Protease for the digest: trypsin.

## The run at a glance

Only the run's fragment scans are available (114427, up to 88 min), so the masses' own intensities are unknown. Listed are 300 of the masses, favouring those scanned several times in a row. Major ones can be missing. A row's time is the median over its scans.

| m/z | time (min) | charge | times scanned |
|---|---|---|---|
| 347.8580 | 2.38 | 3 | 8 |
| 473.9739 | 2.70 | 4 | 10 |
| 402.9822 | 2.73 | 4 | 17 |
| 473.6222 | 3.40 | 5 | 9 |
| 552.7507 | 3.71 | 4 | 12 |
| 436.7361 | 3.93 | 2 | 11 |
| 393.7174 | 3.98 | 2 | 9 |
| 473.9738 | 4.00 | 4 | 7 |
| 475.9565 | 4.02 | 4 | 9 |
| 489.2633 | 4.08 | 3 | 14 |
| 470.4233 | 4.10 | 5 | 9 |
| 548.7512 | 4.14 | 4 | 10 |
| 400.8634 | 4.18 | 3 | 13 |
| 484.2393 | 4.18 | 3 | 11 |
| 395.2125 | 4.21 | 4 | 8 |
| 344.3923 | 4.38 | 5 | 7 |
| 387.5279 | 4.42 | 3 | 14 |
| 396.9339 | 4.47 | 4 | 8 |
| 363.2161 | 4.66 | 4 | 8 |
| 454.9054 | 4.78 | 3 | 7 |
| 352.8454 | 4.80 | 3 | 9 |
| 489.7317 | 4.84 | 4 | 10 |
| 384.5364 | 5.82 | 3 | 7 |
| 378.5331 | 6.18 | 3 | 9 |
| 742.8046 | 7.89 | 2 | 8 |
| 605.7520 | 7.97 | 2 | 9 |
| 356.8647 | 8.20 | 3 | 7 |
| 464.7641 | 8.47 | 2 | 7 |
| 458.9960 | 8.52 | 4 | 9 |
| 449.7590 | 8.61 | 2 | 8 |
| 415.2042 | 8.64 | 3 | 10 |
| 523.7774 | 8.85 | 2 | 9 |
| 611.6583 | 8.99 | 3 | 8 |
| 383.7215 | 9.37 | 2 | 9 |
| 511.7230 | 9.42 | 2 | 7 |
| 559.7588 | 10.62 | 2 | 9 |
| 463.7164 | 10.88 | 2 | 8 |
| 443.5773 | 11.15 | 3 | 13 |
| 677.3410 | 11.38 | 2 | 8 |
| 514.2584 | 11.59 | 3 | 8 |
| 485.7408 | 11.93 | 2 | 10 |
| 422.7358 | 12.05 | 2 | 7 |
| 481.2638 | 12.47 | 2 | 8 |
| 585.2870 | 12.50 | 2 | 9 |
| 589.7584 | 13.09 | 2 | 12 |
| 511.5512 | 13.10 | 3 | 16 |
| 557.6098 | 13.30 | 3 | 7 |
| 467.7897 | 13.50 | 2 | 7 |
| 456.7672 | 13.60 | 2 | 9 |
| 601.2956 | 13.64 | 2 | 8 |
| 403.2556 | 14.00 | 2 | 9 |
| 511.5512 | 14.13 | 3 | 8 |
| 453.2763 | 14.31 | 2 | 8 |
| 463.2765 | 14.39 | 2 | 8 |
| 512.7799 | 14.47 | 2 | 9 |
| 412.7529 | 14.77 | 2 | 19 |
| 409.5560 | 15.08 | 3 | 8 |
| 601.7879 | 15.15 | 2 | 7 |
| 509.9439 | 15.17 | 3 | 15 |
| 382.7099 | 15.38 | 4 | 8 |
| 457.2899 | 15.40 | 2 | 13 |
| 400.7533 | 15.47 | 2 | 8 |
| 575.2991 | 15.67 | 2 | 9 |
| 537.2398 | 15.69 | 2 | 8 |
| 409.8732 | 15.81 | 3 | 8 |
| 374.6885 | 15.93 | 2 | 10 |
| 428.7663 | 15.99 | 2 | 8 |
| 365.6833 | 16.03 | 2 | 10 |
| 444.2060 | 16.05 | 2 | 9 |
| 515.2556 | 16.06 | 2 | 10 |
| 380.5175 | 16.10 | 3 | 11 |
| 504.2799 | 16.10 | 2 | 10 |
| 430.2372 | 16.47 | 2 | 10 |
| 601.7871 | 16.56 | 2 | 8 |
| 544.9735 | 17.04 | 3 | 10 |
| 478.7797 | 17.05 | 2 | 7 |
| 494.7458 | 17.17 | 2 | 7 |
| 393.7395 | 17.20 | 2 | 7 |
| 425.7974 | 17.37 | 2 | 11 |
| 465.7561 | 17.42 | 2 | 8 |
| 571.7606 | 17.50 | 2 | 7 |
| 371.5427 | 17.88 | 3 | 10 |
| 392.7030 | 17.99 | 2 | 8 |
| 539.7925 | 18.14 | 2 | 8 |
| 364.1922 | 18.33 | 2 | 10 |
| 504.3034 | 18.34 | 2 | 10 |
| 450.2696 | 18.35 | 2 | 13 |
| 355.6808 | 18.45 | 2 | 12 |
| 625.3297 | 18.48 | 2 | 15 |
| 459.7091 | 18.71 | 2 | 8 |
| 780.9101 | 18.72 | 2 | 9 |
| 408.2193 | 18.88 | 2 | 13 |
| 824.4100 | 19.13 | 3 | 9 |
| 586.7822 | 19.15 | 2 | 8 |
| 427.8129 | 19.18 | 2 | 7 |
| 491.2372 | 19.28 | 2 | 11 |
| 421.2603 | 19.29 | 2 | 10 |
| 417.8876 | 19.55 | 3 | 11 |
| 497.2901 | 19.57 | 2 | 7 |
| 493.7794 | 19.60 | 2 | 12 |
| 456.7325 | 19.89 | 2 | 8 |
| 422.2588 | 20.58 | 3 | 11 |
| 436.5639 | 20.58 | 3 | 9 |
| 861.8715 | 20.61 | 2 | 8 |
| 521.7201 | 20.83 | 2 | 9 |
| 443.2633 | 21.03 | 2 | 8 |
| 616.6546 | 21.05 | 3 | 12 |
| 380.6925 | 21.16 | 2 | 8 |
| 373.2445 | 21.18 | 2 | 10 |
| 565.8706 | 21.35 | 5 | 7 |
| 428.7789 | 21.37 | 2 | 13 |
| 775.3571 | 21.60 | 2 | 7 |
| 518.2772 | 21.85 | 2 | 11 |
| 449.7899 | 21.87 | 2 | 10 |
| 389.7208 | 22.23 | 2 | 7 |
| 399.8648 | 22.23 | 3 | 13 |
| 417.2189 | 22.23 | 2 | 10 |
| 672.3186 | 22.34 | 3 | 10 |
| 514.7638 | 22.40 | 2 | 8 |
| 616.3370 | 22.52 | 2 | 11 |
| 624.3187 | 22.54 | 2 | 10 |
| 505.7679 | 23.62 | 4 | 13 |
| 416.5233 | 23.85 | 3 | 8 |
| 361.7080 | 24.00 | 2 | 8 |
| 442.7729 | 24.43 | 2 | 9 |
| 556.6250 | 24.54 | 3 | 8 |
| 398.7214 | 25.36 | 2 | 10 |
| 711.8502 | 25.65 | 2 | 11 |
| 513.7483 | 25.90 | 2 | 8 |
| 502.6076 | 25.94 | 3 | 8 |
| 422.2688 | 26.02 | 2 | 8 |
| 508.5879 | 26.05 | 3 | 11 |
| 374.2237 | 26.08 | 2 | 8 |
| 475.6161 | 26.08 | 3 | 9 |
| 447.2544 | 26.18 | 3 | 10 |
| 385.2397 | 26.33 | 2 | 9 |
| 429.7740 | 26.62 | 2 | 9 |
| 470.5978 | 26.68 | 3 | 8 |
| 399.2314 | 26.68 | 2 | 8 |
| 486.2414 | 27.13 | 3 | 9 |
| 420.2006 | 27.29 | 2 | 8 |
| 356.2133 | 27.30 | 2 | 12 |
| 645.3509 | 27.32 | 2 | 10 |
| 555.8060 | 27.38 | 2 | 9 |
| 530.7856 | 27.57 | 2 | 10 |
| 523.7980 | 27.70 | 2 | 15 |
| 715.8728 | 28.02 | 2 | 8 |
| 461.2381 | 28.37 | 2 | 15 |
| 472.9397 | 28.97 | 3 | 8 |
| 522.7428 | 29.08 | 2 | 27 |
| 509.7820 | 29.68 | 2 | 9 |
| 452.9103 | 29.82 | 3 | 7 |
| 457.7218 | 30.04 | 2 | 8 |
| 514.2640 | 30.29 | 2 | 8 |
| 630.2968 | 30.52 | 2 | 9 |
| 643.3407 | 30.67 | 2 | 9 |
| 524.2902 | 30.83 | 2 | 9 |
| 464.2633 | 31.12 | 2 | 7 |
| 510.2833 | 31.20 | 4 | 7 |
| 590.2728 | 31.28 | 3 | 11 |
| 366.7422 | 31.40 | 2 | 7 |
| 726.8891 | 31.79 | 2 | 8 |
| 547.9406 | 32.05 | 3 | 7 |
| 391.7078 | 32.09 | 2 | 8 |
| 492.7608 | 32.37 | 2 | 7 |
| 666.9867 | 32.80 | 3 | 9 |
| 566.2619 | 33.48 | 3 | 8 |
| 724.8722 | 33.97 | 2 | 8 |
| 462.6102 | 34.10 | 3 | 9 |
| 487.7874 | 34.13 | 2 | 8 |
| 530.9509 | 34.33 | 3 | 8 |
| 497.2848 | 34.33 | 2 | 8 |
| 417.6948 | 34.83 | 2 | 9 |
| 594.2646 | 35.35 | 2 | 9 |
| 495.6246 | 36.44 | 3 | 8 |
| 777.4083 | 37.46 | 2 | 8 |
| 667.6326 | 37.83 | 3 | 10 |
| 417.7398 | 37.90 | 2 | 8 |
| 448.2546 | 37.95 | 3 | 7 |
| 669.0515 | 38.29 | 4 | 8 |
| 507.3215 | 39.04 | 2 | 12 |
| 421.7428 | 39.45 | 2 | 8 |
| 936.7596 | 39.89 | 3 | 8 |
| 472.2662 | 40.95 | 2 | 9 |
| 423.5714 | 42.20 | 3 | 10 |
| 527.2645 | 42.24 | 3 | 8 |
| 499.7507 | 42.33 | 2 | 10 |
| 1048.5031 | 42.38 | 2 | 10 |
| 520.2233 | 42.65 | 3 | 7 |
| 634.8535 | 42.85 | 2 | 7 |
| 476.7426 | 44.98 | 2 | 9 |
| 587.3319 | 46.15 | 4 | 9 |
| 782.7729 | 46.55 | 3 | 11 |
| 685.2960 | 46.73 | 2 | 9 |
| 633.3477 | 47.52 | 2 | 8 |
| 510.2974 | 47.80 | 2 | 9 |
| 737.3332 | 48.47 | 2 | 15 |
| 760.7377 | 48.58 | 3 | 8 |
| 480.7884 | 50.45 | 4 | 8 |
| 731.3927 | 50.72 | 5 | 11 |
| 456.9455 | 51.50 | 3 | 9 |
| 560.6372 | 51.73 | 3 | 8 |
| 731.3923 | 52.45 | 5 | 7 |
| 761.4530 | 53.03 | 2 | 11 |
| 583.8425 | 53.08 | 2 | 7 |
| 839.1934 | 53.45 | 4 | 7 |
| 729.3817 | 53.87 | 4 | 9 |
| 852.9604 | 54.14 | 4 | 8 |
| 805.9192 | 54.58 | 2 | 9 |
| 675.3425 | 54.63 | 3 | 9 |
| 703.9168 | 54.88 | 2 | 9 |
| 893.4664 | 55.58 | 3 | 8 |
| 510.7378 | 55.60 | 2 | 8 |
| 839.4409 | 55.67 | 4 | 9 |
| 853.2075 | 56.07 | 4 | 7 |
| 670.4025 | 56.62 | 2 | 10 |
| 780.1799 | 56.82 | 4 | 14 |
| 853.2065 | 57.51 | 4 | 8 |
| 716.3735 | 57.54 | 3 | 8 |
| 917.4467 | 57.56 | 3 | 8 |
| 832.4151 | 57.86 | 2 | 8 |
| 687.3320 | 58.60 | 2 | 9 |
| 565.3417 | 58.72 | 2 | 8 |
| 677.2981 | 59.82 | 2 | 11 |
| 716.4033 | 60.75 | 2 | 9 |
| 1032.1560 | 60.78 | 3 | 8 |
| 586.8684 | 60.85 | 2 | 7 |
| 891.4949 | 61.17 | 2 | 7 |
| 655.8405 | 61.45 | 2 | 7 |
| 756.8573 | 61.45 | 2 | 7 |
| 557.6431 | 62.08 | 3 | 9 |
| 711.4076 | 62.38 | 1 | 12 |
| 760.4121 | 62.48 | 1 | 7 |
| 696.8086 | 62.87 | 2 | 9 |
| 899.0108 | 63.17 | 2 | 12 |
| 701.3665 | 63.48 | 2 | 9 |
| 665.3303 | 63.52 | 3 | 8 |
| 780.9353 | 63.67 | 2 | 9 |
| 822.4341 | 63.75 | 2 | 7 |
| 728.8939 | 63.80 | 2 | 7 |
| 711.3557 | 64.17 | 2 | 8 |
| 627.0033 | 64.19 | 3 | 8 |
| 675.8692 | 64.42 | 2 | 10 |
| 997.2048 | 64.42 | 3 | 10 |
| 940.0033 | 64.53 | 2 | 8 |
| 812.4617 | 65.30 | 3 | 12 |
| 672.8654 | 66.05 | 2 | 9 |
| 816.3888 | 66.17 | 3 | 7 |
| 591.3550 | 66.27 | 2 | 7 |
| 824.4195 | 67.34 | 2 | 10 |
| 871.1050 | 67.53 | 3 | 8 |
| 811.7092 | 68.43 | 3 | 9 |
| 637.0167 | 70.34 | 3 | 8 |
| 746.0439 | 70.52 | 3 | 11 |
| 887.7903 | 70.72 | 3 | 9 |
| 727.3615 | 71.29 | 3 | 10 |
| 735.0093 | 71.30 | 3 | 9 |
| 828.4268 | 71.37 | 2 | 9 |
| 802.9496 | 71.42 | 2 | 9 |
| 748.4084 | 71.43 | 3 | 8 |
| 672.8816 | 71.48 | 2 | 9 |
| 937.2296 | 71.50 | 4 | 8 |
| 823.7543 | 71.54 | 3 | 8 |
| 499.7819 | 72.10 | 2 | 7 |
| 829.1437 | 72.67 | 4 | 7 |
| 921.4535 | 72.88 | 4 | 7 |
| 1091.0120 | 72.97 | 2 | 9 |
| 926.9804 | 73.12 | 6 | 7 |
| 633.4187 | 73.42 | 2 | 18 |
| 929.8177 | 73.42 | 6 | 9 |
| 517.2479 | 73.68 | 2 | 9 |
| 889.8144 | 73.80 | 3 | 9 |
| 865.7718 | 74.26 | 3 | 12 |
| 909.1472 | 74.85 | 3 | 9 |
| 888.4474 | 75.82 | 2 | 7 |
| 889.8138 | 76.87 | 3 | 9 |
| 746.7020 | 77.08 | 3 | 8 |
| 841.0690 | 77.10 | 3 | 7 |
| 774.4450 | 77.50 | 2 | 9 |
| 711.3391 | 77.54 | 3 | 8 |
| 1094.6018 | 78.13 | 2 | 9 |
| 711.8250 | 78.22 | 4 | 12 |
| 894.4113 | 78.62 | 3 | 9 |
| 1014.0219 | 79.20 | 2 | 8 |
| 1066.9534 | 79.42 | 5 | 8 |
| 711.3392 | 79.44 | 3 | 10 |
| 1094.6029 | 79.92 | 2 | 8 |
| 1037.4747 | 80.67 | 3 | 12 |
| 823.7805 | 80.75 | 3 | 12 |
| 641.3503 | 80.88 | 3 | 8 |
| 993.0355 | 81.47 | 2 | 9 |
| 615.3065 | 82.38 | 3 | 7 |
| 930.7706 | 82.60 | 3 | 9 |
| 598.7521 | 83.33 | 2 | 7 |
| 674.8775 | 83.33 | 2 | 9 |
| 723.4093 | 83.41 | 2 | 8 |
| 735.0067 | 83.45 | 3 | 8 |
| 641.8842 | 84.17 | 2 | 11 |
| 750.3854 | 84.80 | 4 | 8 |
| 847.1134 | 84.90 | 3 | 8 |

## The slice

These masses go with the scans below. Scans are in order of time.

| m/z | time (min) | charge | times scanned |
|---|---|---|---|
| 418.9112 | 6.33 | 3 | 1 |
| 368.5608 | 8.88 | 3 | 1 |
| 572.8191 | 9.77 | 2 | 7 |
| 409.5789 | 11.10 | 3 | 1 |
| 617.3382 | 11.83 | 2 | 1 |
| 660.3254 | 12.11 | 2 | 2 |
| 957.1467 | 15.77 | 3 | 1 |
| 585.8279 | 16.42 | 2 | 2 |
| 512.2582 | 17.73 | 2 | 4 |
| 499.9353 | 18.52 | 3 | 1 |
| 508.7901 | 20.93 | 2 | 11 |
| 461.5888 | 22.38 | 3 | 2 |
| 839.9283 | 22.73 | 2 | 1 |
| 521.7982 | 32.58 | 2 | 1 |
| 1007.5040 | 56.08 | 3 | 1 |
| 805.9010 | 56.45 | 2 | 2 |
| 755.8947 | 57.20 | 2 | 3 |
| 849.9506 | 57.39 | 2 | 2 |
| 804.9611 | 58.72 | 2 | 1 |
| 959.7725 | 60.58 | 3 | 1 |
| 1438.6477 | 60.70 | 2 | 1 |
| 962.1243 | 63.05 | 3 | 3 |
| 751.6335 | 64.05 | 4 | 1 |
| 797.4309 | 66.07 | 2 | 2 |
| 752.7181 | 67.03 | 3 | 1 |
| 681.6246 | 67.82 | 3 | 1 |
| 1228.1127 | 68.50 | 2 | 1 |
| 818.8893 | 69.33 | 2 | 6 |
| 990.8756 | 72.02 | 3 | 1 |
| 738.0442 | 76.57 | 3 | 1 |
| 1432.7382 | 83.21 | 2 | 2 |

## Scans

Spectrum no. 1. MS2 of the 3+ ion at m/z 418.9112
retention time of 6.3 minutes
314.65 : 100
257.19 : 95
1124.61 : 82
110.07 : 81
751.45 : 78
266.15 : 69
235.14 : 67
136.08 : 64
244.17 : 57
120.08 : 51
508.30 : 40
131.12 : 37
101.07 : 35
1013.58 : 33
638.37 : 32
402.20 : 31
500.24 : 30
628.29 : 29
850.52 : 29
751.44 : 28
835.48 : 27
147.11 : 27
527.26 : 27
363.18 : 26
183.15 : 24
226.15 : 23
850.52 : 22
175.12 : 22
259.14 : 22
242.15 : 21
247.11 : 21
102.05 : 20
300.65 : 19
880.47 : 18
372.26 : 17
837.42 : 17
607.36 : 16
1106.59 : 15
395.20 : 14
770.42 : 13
Best hit: IQYVLEHKPK [confident]
Fragment assignments:
* 1124.61 = y9-NH3+
* 110.07 = immonium H
* 751.45 = y6+
* 136.08 = immonium Y
* 244.17 = y2+
* 1013.58 = y8+
* 638.37 = y5+
* 850.52 = y7+
* 147.11 = y1+
* 242.15 = b2+
* 395.20 = int(EHK)

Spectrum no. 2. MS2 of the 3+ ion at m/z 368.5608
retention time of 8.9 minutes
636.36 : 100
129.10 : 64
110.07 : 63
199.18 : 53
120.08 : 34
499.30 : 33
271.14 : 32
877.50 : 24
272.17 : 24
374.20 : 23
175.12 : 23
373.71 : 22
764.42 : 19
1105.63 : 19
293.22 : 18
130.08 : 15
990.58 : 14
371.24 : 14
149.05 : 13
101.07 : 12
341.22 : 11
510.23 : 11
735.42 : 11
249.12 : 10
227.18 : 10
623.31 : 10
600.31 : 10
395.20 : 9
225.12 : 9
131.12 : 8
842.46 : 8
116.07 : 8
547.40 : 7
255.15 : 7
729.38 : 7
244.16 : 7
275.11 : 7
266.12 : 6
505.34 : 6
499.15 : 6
Best hit: LLLQHQVPR [confident]
Fragment assignments:
* 636.36 = y5+
* 110.07 = immonium H
* 199.18 = a2+
* 499.30 = y4+
* 877.50 = y7+
* 374.20 = y6-NH3++
* 175.12 = y1+
* 764.42 = y6+
* 990.58 = y8+
* 371.24 = y3+
* 101.07 = immonium Q
* 227.18 = b2+
* 255.15 = y2-NH3+
* 266.12 = int(QH)

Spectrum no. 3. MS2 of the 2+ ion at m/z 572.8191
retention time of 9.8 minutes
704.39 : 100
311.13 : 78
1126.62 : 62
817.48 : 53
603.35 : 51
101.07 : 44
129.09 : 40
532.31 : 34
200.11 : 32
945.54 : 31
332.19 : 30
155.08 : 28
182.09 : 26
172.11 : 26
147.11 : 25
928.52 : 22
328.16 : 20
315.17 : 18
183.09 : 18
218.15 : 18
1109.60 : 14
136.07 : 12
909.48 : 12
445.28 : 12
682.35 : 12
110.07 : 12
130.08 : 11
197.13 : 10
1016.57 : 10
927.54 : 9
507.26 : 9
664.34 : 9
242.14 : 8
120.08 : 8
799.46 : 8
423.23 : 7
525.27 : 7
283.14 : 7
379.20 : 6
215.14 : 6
Best hit: QAQLTASINAK [confident]
Fragment assignments:
* 704.39 = y7+
* 311.13 = b3-NH3+
* 817.48 = y8+
* 603.35 = y6+
* 101.07 = a1+
* 532.31 = y5+
* 945.54 = y9+
* 332.19 = y3+
* 182.09 = b2-H2O+
* 172.11 = a2+
* 928.52 = y9-NH3+
* 328.16 = b3+
* 315.17 = y3-NH3+
* 218.15 = y2+
* 909.48 = b9-H2O+
* 445.28 = y4+
* 682.35 = b7-H2O+
* 197.13 = int(LT-H2O)
* 1016.57 = y10+
* 799.46 = y8-H2O+
* 423.23 = b4-H2O+
* 525.27 = b5-NH3+
* 215.14 = int(LT)

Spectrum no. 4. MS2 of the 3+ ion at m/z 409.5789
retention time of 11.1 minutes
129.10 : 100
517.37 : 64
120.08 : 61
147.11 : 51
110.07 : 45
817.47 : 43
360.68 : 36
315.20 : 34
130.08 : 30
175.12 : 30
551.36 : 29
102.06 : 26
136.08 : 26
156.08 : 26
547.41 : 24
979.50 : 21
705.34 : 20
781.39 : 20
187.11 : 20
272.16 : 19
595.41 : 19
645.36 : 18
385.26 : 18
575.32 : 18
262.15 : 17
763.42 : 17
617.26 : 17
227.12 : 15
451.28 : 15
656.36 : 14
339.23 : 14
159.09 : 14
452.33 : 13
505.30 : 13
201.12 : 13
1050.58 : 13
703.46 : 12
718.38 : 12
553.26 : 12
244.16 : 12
Best hit: LRPIATPYPAK [confident]
Fragment assignments:
* 129.10 = y1-H2O+
* 147.11 = y1+
* 315.20 = y3+
* 551.36 = b5+
* 136.08 = immonium Y
* 575.32 = y5+
* 505.30 = b9++
* 201.12 = y2-NH3+

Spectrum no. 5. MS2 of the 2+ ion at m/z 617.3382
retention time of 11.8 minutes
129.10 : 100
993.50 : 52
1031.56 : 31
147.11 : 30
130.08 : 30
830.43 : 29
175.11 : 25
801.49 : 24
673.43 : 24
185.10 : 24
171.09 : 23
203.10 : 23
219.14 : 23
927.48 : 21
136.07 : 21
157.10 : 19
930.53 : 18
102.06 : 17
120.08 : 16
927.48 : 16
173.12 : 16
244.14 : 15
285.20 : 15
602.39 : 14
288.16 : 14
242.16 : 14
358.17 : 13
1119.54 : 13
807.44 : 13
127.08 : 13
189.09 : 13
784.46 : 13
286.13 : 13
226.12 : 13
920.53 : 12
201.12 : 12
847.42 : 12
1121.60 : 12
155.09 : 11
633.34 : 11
Best hit: TTTEQASIALAK [probable]
Fragment assignments:
* 801.49 = y8+
* 673.43 = y7+
* 203.10 = b2+
* 930.53 = y9+
* 102.06 = immonium E
* 602.39 = y6+
* 784.46 = y8-NH3+

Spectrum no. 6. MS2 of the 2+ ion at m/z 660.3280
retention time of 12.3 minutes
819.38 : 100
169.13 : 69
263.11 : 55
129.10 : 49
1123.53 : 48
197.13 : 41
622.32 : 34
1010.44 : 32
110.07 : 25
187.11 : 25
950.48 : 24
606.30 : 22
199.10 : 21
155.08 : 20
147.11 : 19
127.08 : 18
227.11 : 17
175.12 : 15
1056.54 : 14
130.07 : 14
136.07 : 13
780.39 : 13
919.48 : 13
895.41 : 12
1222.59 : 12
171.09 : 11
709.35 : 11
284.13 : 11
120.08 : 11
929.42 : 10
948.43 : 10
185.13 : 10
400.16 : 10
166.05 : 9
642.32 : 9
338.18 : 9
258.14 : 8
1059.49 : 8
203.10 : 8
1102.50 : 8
Best hit: PVIDDASPYSQK [confident]
Fragment assignments:
* 169.13 = a2+
* 1123.53 = y10+
* 197.13 = b2+
* 622.32 = y5+
* 1010.44 = y9+
* 136.07 = immonium Y
* 780.39 = y7+
* 895.41 = y8+
* 1222.59 = y11+
* 709.35 = y6+

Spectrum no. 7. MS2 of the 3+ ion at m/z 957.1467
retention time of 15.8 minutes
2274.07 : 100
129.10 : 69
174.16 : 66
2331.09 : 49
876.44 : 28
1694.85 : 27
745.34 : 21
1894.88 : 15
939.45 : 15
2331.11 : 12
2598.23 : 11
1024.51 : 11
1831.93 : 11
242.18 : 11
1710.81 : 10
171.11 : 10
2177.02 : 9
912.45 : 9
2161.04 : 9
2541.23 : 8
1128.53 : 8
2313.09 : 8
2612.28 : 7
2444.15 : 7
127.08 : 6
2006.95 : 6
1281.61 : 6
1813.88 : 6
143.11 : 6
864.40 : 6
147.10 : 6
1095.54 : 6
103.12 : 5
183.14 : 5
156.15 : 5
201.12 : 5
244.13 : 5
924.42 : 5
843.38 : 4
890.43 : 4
Best hit: GLTGPIGPP[+15.9949]GP[+15.9949]AGAP[+15.9949]GDKGEAGPSGPAGPTGAR [unlikely]; GLTGPIGP[+15.9949]P[+15.9949]GP[+15.9949]AGAPGDKGEAGPSGPAGPTGAR [unlikely]; GLTGPIGP[+15.9949]P[+15.9949]GPAGAP[+15.9949]GDKGEAGPSGPAGPTGAR [unlikely]
Fragment assignments for the leading candidate:
* 2274.07 = y26+
* 2331.09 = y27+
* 2598.23 = y30+
* 1024.51 = y12+
* 2177.02 = y25+
* 2541.23 = y29+
* 1128.53 = y26-H2O++
* 2313.09 = y27-H2O+
* 2444.15 = y28+
* 2006.95 = y23+
* 1281.61 = y15+
* 1095.54 = y13+

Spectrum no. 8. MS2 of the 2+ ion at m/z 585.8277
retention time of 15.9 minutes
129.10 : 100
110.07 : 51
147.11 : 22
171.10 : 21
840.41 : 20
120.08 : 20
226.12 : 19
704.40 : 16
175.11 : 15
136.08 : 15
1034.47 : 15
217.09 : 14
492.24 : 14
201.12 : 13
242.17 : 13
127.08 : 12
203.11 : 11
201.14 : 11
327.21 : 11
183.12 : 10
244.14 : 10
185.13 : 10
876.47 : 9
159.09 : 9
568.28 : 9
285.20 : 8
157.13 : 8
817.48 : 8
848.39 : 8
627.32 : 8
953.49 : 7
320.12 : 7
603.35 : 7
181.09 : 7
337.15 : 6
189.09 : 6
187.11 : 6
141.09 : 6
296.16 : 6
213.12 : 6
Best hit: [+26.0157]-QAQLTASINAK [possible]
Fragment assignments:
* 226.12 = b2+
* 704.40 = y7+
* 201.12 = y2-NH3+
* 817.48 = y8+
* 953.49 = b9+
* 603.35 = y6+
* 337.15 = b3-NH3+

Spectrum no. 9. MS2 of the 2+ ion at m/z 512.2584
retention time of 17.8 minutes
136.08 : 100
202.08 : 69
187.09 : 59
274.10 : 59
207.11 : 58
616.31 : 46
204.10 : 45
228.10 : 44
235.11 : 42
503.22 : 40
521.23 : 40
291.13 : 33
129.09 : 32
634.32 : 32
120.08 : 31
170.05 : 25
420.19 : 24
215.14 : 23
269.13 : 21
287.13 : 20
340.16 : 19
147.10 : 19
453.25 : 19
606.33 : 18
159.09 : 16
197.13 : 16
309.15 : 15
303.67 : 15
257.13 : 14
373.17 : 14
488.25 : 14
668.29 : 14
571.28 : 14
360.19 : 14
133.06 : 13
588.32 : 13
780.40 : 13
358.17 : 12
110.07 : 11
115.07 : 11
Best hit: YAGQTIVSNA [confident]
Fragment assignments:
* 136.08 = immonium Y
* 202.08 = int(SN)
* 274.10 = y3-NH3+
* 207.11 = a2+
* 616.31 = b6-H2O+
* 204.10 = y2+
* 235.11 = b2+
* 503.22 = b5-H2O+
* 521.23 = b5+
* 291.13 = y3+
* 634.32 = b6+
* 420.19 = b4+
* 215.14 = int(TI)
* 606.33 = a6+
* 197.13 = int(TI-H2O)
* 257.13 = int(AGQ)
* 373.17 = y4-NH3+
* 358.17 = int(AGQT)

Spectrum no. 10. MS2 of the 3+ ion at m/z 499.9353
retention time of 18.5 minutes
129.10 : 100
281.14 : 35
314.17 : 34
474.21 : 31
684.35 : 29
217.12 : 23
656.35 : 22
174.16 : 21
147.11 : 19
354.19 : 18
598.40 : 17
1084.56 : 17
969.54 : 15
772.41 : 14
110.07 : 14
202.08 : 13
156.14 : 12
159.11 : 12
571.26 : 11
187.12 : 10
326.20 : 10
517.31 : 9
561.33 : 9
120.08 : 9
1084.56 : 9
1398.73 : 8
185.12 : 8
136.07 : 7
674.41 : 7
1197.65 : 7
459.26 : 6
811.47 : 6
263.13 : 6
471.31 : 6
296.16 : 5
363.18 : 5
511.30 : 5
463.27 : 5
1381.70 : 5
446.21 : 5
Best hit: VSNIDGTHIAETLK [possible]; VSNIDGTHLAETLK [possible]
Fragment assignments for the leading candidate:
* 129.10 = y1-H2O+
* 314.17 = int(IAE)
* 656.35 = y12++
* 147.11 = y1+
* 1084.56 = y10+
* 969.54 = y9+
* 110.07 = immonium H
* 561.33 = y5+
* 1398.73 = y13+
* 674.41 = y6+
* 1197.65 = y11+
* 811.47 = y7+
* 296.16 = int(IAE-H2O)
* 1381.70 = y13-NH3+

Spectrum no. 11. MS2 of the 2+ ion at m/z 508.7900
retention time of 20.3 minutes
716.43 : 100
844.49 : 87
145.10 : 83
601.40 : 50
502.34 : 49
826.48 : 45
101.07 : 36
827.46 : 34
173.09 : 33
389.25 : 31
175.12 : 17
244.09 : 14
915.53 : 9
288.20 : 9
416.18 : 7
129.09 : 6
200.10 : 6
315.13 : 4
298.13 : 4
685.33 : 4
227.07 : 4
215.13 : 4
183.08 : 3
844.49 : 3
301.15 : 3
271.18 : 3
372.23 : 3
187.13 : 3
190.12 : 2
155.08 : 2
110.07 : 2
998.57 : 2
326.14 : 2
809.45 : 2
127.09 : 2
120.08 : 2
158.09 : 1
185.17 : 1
Best hit: TAQDVLTIR [confident]
Fragment assignments:
* 716.43 = y6+
* 844.49 = y7+
* 145.10 = a2+
* 601.40 = y5+
* 502.34 = y4+
* 826.48 = y7-H2O+
* 101.07 = immonium Q
* 827.46 = y7-NH3+
* 173.09 = b2+
* 389.25 = y3+
* 175.12 = y1+
* 244.09 = int(QD)
* 915.53 = y8+
* 288.20 = y2+
* 416.18 = b4+
* 200.10 = int(AQ)
* 315.13 = int(AQD)
* 301.15 = b3+
* 271.18 = y2-NH3+
* 372.23 = y3-NH3+
* 155.08 = b2-H2O+
* 158.09 = y1-NH3+

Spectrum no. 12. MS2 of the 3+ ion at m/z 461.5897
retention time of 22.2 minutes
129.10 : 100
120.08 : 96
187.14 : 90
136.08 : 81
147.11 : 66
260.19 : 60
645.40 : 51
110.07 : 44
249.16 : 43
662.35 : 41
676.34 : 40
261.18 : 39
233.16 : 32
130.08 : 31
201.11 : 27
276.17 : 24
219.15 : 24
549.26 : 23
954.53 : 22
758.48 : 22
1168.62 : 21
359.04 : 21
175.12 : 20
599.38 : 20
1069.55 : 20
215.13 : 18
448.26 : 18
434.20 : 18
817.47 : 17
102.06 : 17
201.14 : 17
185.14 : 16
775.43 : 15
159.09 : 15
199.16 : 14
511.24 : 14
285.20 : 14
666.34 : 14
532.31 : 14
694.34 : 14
Best hit: TLVDHEVTVELK [probable]
Fragment assignments:
* 147.11 = y1+
* 110.07 = immonium H
* 954.53 = y8+
* 1168.62 = y10+
* 1069.55 = y9+
* 215.13 = b2+
* 817.47 = y7+
* 102.06 = immonium E

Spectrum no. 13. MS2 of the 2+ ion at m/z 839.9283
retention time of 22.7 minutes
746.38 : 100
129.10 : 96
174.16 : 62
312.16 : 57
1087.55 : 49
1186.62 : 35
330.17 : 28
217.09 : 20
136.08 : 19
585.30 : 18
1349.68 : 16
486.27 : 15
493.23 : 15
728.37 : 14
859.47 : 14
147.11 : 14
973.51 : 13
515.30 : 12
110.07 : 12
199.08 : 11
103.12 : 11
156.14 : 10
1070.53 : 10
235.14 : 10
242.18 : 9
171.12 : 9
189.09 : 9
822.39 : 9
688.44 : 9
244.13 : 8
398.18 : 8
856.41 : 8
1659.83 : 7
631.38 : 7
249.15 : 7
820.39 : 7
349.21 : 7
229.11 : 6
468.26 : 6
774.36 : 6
Best hit: DTLYVNNIPYHTTK [confident]
Fragment assignments:
* 746.38 = y6+
* 129.10 = y1-H2O+
* 312.16 = b3-H2O+
* 1087.55 = y9+
* 1186.62 = y10+
* 330.17 = b3+
* 136.08 = immonium Y
* 585.30 = y10-NH3++
* 1349.68 = y11+
* 486.27 = y4+
* 493.23 = b4+
* 728.37 = y6-H2O+
* 859.47 = y7+
* 973.51 = y8+
* 110.07 = immonium H
* 1070.53 = y9-NH3+
* 189.09 = a2+
* 398.18 = int(PYH)
* 820.39 = b7+
* 349.21 = y3+
* 468.26 = y4-H2O+

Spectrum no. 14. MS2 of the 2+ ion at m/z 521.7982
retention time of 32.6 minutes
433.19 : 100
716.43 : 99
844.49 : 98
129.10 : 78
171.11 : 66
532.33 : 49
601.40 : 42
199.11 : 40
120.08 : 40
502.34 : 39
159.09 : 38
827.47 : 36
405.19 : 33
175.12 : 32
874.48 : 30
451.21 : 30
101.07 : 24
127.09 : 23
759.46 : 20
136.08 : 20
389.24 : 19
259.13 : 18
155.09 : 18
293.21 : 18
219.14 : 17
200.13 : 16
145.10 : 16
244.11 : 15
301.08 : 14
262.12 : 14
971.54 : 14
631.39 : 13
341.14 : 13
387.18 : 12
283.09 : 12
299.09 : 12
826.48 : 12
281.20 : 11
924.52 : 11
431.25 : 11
Best hit: [+26.0157]-TAQDVLTIR [unlikely]
Fragment assignments:
* 716.43 = y6+
* 844.49 = y7+
* 171.11 = a2+
* 601.40 = y5+
* 199.11 = b2+
* 502.34 = y4+
* 827.47 = y7-NH3+
* 175.12 = y1+
* 826.48 = y7-H2O+

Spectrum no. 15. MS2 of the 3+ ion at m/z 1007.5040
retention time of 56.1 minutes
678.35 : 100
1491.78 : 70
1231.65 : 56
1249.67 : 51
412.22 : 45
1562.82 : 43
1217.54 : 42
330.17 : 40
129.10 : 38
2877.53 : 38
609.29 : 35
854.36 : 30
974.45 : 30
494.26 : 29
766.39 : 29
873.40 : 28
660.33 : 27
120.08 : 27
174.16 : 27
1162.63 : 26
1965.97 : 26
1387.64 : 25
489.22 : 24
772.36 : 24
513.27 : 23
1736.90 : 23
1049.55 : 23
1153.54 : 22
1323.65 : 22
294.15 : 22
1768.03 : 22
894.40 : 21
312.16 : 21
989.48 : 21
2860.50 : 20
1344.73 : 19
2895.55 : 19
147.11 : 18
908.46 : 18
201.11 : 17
Best hit: APEALFHPSVLSLEAAGIDQTTYN[+0.9840]SIM[+15.9949]K [confident]
Fragment assignments:
* 1491.78 = b14+
* 1231.65 = b12-H2O+
* 1249.67 = b12+
* 1562.82 = b15+
* 1217.54 = y10+
* 330.17 = int(SLE)
* 129.10 = y1-H2O+
* 609.29 = y5+
* 974.45 = y8+
* 494.26 = y4+
* 766.39 = b7+
* 873.40 = y7+
* 120.08 = immonium F
* 1162.63 = b11+
* 1387.64 = y12+
* 772.36 = y6+
* 1049.55 = b10+
* 1153.54 = y10-CH4SO+
* 1323.65 = y12-CH4SO+
* 294.15 = y2+
* 312.16 = int(SLE-H2O)
* 1344.73 = b13-H2O+
* 908.46 = y25+++

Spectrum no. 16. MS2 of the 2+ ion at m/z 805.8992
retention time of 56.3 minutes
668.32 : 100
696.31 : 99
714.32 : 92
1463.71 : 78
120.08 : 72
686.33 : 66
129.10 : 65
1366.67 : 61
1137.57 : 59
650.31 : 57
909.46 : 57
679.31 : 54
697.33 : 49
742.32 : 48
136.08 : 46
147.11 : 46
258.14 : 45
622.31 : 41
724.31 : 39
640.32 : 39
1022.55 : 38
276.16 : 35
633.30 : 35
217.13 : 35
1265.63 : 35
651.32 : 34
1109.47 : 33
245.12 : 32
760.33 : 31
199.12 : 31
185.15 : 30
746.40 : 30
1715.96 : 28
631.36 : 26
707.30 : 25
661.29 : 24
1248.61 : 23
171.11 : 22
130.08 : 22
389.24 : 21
Best hit: FPTQDLYDELIEK [confident]
Fragment assignments:
* 1463.71 = y12+
* 120.08 = immonium F
* 1366.67 = y11+
* 1137.57 = y9+
* 909.46 = y7+
* 136.08 = immonium Y
* 258.14 = y2-H2O+
* 1022.55 = y8+
* 276.16 = y2+
* 633.30 = y10++
* 217.13 = a2+
* 1265.63 = y10+
* 1109.47 = b9+
* 746.40 = y6+
* 631.36 = y5+
* 1248.61 = y10-NH3+
* 389.24 = y3+

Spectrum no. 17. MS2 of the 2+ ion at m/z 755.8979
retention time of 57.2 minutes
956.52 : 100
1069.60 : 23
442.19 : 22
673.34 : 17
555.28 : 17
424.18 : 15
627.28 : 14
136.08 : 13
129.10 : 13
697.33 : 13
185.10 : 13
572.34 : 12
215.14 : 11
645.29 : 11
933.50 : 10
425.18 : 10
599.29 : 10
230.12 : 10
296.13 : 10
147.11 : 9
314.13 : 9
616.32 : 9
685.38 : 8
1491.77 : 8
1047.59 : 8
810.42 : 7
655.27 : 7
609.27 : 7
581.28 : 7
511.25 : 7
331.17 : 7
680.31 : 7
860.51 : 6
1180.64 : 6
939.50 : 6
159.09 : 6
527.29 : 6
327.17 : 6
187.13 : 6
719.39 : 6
Best hit: DPTQLPADLNWIK [probable]
Fragment assignments:
* 956.52 = y8+
* 1069.60 = y9+
* 442.19 = b4+
* 555.28 = b5+
* 424.18 = b4-H2O+
* 697.33 = int(PADLNW)
* 296.13 = b3-H2O+
* 314.13 = b3+
* 511.25 = int(PADLN)
* 1180.64 = y10-NH3+
* 939.50 = y8-NH3+
* 159.09 = immonium W
* 527.29 = a5+
* 327.17 = int(PTQ)

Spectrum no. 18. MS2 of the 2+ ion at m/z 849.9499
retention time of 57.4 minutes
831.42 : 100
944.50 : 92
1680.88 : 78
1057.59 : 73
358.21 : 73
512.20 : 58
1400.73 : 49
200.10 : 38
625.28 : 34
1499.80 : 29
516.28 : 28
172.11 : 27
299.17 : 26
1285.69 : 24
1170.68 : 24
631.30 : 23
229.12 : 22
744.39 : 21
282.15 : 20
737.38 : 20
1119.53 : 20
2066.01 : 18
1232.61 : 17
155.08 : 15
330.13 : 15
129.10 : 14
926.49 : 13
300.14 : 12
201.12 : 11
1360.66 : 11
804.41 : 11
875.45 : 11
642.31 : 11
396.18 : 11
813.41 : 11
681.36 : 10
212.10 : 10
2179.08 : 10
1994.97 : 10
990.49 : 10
Best hit: QAVDDLLLSLDGTPNK [confident]
Fragment assignments:
* 831.42 = y8+
* 944.50 = y9+
* 1057.59 = y10+
* 358.21 = y3+
* 512.20 = b5-NH3+
* 1400.73 = y13+
* 200.10 = b2+
* 625.28 = b6-NH3+
* 1499.80 = y14+
* 516.28 = y5+
* 172.11 = a2+
* 299.17 = b3+
* 1285.69 = y12+
* 1170.68 = y11+
* 631.30 = y6+
* 229.12 = int(DL)
* 744.39 = y7+
* 282.15 = b3-NH3+
* 737.38 = b7-H2O+
* 330.13 = int(VDD)
* 129.10 = y1-H2O+
* 926.49 = y9-H2O+
* 201.12 = int(LS)
* 642.31 = b6+
* 396.18 = b4-H2O+
* 813.41 = y8-H2O+
* 212.10 = int(PN)

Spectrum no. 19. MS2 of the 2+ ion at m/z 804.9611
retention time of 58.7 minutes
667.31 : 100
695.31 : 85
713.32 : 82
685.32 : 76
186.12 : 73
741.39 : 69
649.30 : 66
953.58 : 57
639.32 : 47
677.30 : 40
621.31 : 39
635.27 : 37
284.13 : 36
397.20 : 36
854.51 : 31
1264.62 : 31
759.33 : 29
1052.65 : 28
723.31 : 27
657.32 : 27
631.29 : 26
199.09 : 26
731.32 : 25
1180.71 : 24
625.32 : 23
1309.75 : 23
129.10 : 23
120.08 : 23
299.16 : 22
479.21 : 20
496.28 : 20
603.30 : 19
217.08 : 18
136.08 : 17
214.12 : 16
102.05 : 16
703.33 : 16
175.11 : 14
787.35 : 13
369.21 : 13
Best hit: NALEQVVIPVLQER with an M+1 precursor [probable]
Fragment assignments:
* 953.58 = y8+
* 854.51 = y7+
* 1052.65 = y9+
* 1180.71 = y10+
* 1309.75 = y11+
* 102.05 = immonium E

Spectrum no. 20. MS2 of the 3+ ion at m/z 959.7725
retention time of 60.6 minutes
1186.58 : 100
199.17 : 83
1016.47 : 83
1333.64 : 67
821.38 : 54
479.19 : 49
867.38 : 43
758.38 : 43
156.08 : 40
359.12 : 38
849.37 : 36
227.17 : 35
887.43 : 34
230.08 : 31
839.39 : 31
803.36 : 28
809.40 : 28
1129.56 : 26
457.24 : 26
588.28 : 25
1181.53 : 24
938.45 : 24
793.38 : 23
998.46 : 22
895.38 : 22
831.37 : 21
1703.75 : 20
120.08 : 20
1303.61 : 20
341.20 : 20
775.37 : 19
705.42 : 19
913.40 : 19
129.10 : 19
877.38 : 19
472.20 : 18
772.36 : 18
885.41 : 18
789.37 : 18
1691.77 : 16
Best hit: IEGPNFYADNLSIEMNEEGTEVEFK with an M+2 precursor [possible]
Fragment assignments:
* 821.38 = b7+
* 803.36 = b7-H2O+
* 809.40 = y7+
* 1181.53 = y10+
* 938.45 = y8+
* 793.38 = a7+
* 120.08 = immonium F
* 1303.61 = b12-H2O+

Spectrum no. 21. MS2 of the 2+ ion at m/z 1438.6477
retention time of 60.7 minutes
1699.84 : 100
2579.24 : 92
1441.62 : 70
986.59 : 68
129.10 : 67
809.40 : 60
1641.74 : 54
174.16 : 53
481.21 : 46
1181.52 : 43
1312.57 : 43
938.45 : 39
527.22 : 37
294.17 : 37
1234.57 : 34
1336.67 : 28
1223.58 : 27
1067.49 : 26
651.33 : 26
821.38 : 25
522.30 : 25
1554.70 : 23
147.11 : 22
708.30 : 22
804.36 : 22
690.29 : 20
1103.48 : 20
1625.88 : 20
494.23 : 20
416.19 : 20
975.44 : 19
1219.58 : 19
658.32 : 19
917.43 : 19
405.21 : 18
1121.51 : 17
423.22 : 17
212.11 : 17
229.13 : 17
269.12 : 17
Best hit: IEGPNFYADNLSIEMNEEGTEVEFK with an M+1 precursor [confident]
Fragment assignments:
* 1441.62 = y12+
* 129.10 = y1-H2O+
* 809.40 = y7+
* 1641.74 = y14+
* 1181.52 = y10+
* 1312.57 = y11+
* 938.45 = y8+
* 1234.57 = b11+
* 1067.49 = y9+
* 651.33 = y5+
* 821.38 = b7+
* 522.30 = y4+
* 1554.70 = y13+
* 147.11 = y1+
* 708.30 = int(PNFYAD)
* 804.36 = b7-NH3+
* 1103.48 = b10-H2O+
* 494.23 = b5-NH3+
* 416.19 = int(GPNF)
* 658.32 = b6+
* 405.21 = y3-H2O+
* 1121.51 = b10+
* 423.22 = y3+
* 269.12 = int(GPN)

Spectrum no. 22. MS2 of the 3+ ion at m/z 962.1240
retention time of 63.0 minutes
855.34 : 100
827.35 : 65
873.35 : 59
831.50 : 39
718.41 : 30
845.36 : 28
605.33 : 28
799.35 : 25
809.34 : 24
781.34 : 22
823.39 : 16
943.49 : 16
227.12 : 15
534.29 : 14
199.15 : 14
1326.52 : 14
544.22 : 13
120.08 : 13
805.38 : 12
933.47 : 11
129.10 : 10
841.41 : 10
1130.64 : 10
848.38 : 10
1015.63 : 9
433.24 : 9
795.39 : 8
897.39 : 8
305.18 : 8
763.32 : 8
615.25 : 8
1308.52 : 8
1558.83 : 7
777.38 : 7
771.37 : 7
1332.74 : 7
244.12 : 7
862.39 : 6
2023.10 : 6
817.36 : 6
Best hit: FWTEFNEDQEPETTDAIILATGASAK [probable]
Fragment assignments:
* 831.50 = y9+
* 718.41 = y8+
* 605.33 = y7+
* 534.29 = y6+
* 1326.52 = b10+
* 120.08 = immonium F
* 1130.64 = y12+
* 1015.63 = y11+
* 433.24 = y5+
* 305.18 = y3+
* 1308.52 = b10-H2O+
* 1558.83 = y16+
* 1332.74 = y14+

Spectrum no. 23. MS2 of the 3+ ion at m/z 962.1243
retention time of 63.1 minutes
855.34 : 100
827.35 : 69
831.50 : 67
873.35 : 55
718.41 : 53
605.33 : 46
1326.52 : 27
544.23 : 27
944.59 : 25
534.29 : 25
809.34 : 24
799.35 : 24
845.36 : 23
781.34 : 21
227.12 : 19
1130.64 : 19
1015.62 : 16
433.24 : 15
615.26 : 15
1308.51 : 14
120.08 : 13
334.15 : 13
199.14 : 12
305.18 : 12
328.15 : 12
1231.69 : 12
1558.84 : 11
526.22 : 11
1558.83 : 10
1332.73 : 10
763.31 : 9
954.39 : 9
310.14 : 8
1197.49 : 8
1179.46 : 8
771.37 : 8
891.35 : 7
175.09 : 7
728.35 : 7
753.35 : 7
The same precursor as scan 22 and at about the same time. The peaks in common include scan 22's y6+, y7+, y8+, y9+, y11+, y12+, y14+ and y16+.
Best hit: FWTEFNEDQEPETTDAIILATGASAK [confident]
Fragment assignments:
* 831.50 = y9+
* 718.41 = y8+
* 605.33 = y7+
* 1326.52 = b10+
* 544.23 = int(PETTD)
* 944.59 = y10+
* 534.29 = y6+
* 1130.64 = y12+
* 1015.62 = y11+
* 433.24 = y5+
* 615.26 = int(PETTDA)
* 1308.51 = b10-H2O+
* 120.08 = immonium F
* 334.15 = b2+
* 305.18 = y3+
* 328.15 = int(PET)
* 1231.69 = y13+
* 1558.83 = y16+
* 1332.73 = y14+
* 954.39 = b7+
* 1197.49 = b9+
* 1179.46 = b9-H2O+

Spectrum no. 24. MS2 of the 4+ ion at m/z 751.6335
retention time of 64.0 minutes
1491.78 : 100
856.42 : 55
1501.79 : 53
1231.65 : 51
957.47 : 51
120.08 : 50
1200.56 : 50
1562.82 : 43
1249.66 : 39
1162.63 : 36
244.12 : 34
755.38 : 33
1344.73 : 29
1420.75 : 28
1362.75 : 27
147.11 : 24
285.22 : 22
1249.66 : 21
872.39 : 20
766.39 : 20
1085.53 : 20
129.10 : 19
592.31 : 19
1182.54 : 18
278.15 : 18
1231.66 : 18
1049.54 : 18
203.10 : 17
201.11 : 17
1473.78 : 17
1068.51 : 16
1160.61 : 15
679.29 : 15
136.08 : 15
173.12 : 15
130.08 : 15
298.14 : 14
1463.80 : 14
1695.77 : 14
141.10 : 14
Compared with scan 15, this peptide measures about 16.99 Da lighter. The peaks in common include that scan's b7+, b10+, b11+, b12+, b14+ and b15+. Moved by the same mass: scan 15's y5+ to 592.31, y6+ to 755.38, y7+ to 856.42, y8+ to 957.47, y10+ to 1200.56.
Best hit: APEALFHPSVLSLEAAGIDQTTYNSIMK [confident]
Fragment assignments:
* 1491.78 = b14+
* 856.42 = y7+
* 1231.65 = b12-H2O+
* 957.47 = y8+
* 120.08 = immonium F
* 1200.56 = y10+
* 1562.82 = b15+
* 1249.66 = b12+
* 1162.63 = b11+
* 755.38 = y6+
* 1344.73 = b13-H2O+
* 1362.75 = b13+
* 766.39 = b7+
* 1085.53 = y9+
* 592.31 = y5+
* 1182.54 = y10-H2O+
* 1049.54 = b10+
* 203.10 = int(TT)
* 1473.78 = b14-H2O+
* 1068.51 = y9-NH3+
* 136.08 = immonium Y
* 298.14 = b3+
* 1463.80 = a14+
* 141.10 = a2+

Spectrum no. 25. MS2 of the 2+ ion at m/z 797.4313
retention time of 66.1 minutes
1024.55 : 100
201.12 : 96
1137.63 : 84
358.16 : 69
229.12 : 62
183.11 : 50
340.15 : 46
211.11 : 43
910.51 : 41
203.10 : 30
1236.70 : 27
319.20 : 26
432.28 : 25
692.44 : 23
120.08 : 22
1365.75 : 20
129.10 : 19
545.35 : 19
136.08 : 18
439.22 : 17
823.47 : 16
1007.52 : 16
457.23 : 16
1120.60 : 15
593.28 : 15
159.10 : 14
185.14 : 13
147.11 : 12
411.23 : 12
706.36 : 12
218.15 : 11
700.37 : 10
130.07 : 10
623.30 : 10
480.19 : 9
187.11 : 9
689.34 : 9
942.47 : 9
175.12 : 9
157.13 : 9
Best hit: EVEVINSMFLLTAK [confident]
Fragment assignments:
* 1024.55 = y9+
* 201.12 = a2+
* 1137.63 = y10+
* 358.16 = b3+
* 229.12 = b2+
* 340.15 = b3-H2O+
* 211.11 = b2-H2O+
* 910.51 = y8+
* 1236.70 = y11+
* 319.20 = y3+
* 432.28 = y4+
* 120.08 = immonium F
* 1365.75 = y12+
* 439.22 = b4-H2O+
* 823.47 = y7+
* 1007.52 = y9-NH3+
* 457.23 = b4+
* 1120.60 = y10-NH3+
* 147.11 = y1+
* 218.15 = y2+
* 480.19 = int(NSMF)

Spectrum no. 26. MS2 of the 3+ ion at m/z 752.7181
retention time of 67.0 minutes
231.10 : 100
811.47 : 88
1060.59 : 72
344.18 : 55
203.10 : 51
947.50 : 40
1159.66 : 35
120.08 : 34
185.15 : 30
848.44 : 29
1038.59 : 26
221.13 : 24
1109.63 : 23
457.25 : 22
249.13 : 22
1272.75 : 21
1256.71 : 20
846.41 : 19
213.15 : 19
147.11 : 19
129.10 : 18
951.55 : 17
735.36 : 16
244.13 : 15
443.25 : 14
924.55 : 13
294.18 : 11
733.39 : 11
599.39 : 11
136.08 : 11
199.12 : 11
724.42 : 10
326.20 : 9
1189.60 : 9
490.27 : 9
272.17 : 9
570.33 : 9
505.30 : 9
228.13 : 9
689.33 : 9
Best hit: no confident match

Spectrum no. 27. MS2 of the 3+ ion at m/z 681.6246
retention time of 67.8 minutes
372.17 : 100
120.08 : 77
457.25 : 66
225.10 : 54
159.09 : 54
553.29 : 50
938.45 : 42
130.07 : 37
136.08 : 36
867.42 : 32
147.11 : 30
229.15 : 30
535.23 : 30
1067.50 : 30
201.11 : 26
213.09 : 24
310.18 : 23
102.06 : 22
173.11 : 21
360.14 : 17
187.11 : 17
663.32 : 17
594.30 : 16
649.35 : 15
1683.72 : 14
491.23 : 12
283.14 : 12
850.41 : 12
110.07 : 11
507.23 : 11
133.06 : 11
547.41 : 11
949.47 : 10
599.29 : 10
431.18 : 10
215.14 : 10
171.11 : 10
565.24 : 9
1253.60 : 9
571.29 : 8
Best hit: DPFAEDDWEAWSHFYK [confident]
Fragment assignments:
* 372.17 = int(SHF)
* 120.08 = immonium F
* 457.25 = y3+
* 225.10 = int(SH)
* 159.09 = immonium W
* 938.45 = y7+
* 136.08 = immonium Y
* 867.42 = y6+
* 535.23 = int(SHFY)
* 1067.50 = y8+
* 213.09 = b2+
* 310.18 = y2+
* 102.06 = immonium E
* 663.32 = y5-H2O+
* 594.30 = y4+
* 1683.72 = y13+
* 110.07 = immonium H
* 1253.60 = y9+

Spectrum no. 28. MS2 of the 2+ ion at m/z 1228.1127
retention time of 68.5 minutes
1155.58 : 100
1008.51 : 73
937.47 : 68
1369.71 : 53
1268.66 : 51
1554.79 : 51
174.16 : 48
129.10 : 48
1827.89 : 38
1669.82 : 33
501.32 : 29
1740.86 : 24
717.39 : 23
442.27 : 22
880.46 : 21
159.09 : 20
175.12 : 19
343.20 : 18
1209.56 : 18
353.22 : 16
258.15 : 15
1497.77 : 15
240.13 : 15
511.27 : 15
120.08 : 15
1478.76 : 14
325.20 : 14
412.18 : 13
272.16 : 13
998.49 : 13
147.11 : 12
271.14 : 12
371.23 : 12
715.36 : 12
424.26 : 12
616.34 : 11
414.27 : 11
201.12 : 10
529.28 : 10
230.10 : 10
Best hit: AVSLAWSADGQTLFAGYTDNVIR [confident]
Fragment assignments:
* 1155.58 = y10+
* 1008.51 = y9+
* 937.47 = y8+
* 1369.71 = y12+
* 1268.66 = y11+
* 1554.79 = y14+
* 1827.89 = y17+
* 1669.82 = y15+
* 501.32 = y4+
* 1740.86 = y16+
* 717.39 = y6+
* 442.27 = b5+
* 880.46 = y7+
* 159.09 = immonium W
* 175.12 = y1+
* 353.22 = b4-H2O+
* 258.15 = b3+
* 1497.77 = y13+
* 240.13 = b3-H2O+
* 120.08 = immonium F
* 272.16 = int(SLA)
* 998.49 = y18-H2O++
* 371.23 = b4+
* 424.26 = b5-H2O+
* 616.34 = y5+
* 414.27 = a5+
* 201.12 = int(SL)

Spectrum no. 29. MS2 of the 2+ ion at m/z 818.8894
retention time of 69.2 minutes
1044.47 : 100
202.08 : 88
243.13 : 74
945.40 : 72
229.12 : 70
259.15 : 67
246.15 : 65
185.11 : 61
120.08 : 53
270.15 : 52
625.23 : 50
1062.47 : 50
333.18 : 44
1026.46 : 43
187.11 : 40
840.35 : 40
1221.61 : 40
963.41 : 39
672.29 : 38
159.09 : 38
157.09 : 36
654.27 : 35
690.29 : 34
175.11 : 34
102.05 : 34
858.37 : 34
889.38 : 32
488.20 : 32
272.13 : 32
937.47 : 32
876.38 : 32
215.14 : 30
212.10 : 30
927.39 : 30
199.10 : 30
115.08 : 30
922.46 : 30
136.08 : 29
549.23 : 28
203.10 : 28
Best hit: TTSN[+0.9840]GVEWSVIESNL [probable]
Fragment assignments:
* 1044.47 = b10-H2O+
* 202.08 = int(SN)
* 243.13 = int(IE)
* 945.40 = b9-H2O+
* 246.15 = y2+
* 1062.47 = b10+
* 333.18 = y3+
* 963.41 = b9+
* 672.29 = b7-H2O+
* 159.09 = immonium W
* 690.29 = b7+
* 175.11 = a2+
* 102.05 = immonium E
* 858.37 = b8-H2O+
* 876.38 = b8+
* 215.14 = int(IE-CO)
* 203.10 = b2+

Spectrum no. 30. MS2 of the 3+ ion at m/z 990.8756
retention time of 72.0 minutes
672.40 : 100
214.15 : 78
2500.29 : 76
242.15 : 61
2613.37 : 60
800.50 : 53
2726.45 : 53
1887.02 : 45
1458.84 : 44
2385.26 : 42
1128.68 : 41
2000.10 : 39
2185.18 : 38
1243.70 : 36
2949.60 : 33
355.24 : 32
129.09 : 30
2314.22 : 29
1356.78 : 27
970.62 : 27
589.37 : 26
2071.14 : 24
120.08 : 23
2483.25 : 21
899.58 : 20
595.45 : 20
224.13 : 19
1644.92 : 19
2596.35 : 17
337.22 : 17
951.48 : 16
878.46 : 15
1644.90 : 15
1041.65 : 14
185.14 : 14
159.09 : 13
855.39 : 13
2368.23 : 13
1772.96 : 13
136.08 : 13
Best hit: QIIIDAESALNQWTLDSAVVKPSLSIR with an M+3 precursor [likely]; QIIIDAESALN[+0.9840]QWTLDSAVVKPSLSIR with an M+2 precursor [unlikely]
Fragment assignments for the leading candidate:
* 672.40 = y6+
* 214.15 = a2+
* 2500.29 = y23+
* 242.15 = b2+
* 2613.37 = y24+
* 800.50 = y7+
* 2726.45 = y25+
* 2385.26 = y22+
* 2185.18 = y20+
* 355.24 = b3+
* 2314.22 = y21+
* 2483.25 = y23-NH3+
* 2596.35 = y24-NH3+
* 337.22 = b3-H2O+
* 159.09 = immonium W
* 2368.23 = y22-NH3+

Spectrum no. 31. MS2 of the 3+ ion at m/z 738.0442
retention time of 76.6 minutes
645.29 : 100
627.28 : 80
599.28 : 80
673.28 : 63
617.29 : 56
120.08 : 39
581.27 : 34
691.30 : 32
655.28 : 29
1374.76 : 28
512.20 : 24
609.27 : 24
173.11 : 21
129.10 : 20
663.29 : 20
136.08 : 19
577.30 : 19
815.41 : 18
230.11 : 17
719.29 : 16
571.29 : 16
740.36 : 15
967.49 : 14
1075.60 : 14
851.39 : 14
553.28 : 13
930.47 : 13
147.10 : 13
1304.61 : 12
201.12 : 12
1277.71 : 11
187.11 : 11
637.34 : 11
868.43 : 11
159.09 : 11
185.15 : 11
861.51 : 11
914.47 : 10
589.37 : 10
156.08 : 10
Best hit: VAAGTMTNLAMALVQYPDFAK [probable]
Fragment assignments:
* 120.08 = immonium F
* 136.08 = immonium Y
* 577.30 = y5+
* 740.36 = y6+
* 967.49 = y8+
* 851.39 = y7-NH3+
* 930.47 = b10+

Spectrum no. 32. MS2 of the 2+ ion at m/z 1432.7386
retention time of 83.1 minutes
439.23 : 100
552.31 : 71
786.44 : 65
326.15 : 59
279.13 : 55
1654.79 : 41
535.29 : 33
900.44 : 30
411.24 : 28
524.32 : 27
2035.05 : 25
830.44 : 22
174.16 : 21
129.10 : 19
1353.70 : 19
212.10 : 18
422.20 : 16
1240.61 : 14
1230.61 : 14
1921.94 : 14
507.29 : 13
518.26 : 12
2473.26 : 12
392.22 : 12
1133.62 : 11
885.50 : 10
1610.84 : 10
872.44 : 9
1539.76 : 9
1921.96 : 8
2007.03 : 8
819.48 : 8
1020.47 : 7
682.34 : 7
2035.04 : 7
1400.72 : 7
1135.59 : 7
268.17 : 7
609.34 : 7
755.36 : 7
Best hit: YFNPIGAHPSGVIGEDPLGIPNNLLPY [probable]
Fragment assignments:
* 439.23 = int(IPNN)
* 552.31 = int(PNNLL)
* 326.15 = int(PNN)
* 279.13 = y2+
* 1654.79 = b16+
* 900.44 = b8+
* 830.44 = y7+
* 1353.70 = b13+
* 1240.61 = b12+
* 1921.94 = b19+
* 2473.26 = b24+
* 392.22 = y3+
* 872.44 = a8+
* 1539.76 = b15+
* 2007.03 = a20+
* 2035.04 = b20+
* 268.17 = int(PIG)

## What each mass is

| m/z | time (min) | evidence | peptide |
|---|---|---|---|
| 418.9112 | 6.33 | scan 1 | IQYVLEHKPK |
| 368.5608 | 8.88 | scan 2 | LLLQHQVPR |
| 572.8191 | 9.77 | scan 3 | QAQLTASINAK |
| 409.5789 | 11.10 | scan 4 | LRPIATPYPAK |
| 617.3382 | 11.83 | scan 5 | TTTEQASIALAK |
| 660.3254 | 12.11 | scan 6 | PVIDDASPYSQK |
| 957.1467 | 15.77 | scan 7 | GLTGPIGPP[+15.9949]GP[+15.9949]AGAP[+15.9949]GDKGEAGPSGPAGPTGAR (only a guess) |
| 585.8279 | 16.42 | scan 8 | [+26.0157]-QAQLTASINAK (only a guess) |
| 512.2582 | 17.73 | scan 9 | YAGQTIVSNA |
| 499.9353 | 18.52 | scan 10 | VSNIDGTHIAETLK (I or L uncertain) |
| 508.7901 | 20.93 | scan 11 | TAQDVLTIR |
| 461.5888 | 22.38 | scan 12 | TLVDHEVTVELK |
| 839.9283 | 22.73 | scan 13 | DTLYVNNIPYHTTK |
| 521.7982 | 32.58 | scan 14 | [+26.0157]-TAQDVLTIR (only a guess) |
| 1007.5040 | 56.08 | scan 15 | APEALFHPSVLSLEAAGIDQTTYN[+0.9840]SIM[+15.9949]K |
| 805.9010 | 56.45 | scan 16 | FPTQDLYDELIEK |
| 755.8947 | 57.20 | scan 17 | DPTQLPADLNWIK |
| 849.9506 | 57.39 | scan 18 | QAVDDLLLSLDGTPNK |
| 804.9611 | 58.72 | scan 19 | NALEQVVIPVLQER with an M+1 precursor |
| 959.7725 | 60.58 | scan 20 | IEGPNFYADNLSIEMNEEGTEVEFK with an M+2 precursor (uncertain) |
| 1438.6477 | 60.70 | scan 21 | IEGPNFYADNLSIEMNEEGTEVEFK with an M+1 precursor |
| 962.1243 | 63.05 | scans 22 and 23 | FWTEFNEDQEPETTDAIILATGASAK |
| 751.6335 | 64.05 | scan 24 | APEALFHPSVLSLEAAGIDQTTYNSIMK |
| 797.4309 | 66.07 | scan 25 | EVEVINSMFLLTAK |
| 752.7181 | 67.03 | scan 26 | unassigned |
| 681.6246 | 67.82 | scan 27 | DPFAEDDWEAWSHFYK |
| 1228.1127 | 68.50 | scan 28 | AVSLAWSADGQTLFAGYTDNVIR |
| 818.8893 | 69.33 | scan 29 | TTSN[+0.9840]GVEWSVIESNL |
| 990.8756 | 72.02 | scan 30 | QIIIDAESALNQWTLDSAVVKPSLSIR with an M+3 precursor (uncertain) |
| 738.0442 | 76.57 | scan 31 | VAAGTMTNLAMALVQYPDFAK |
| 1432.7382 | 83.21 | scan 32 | YFNPIGAHPSGVIGEDPLGIPNNLLPY |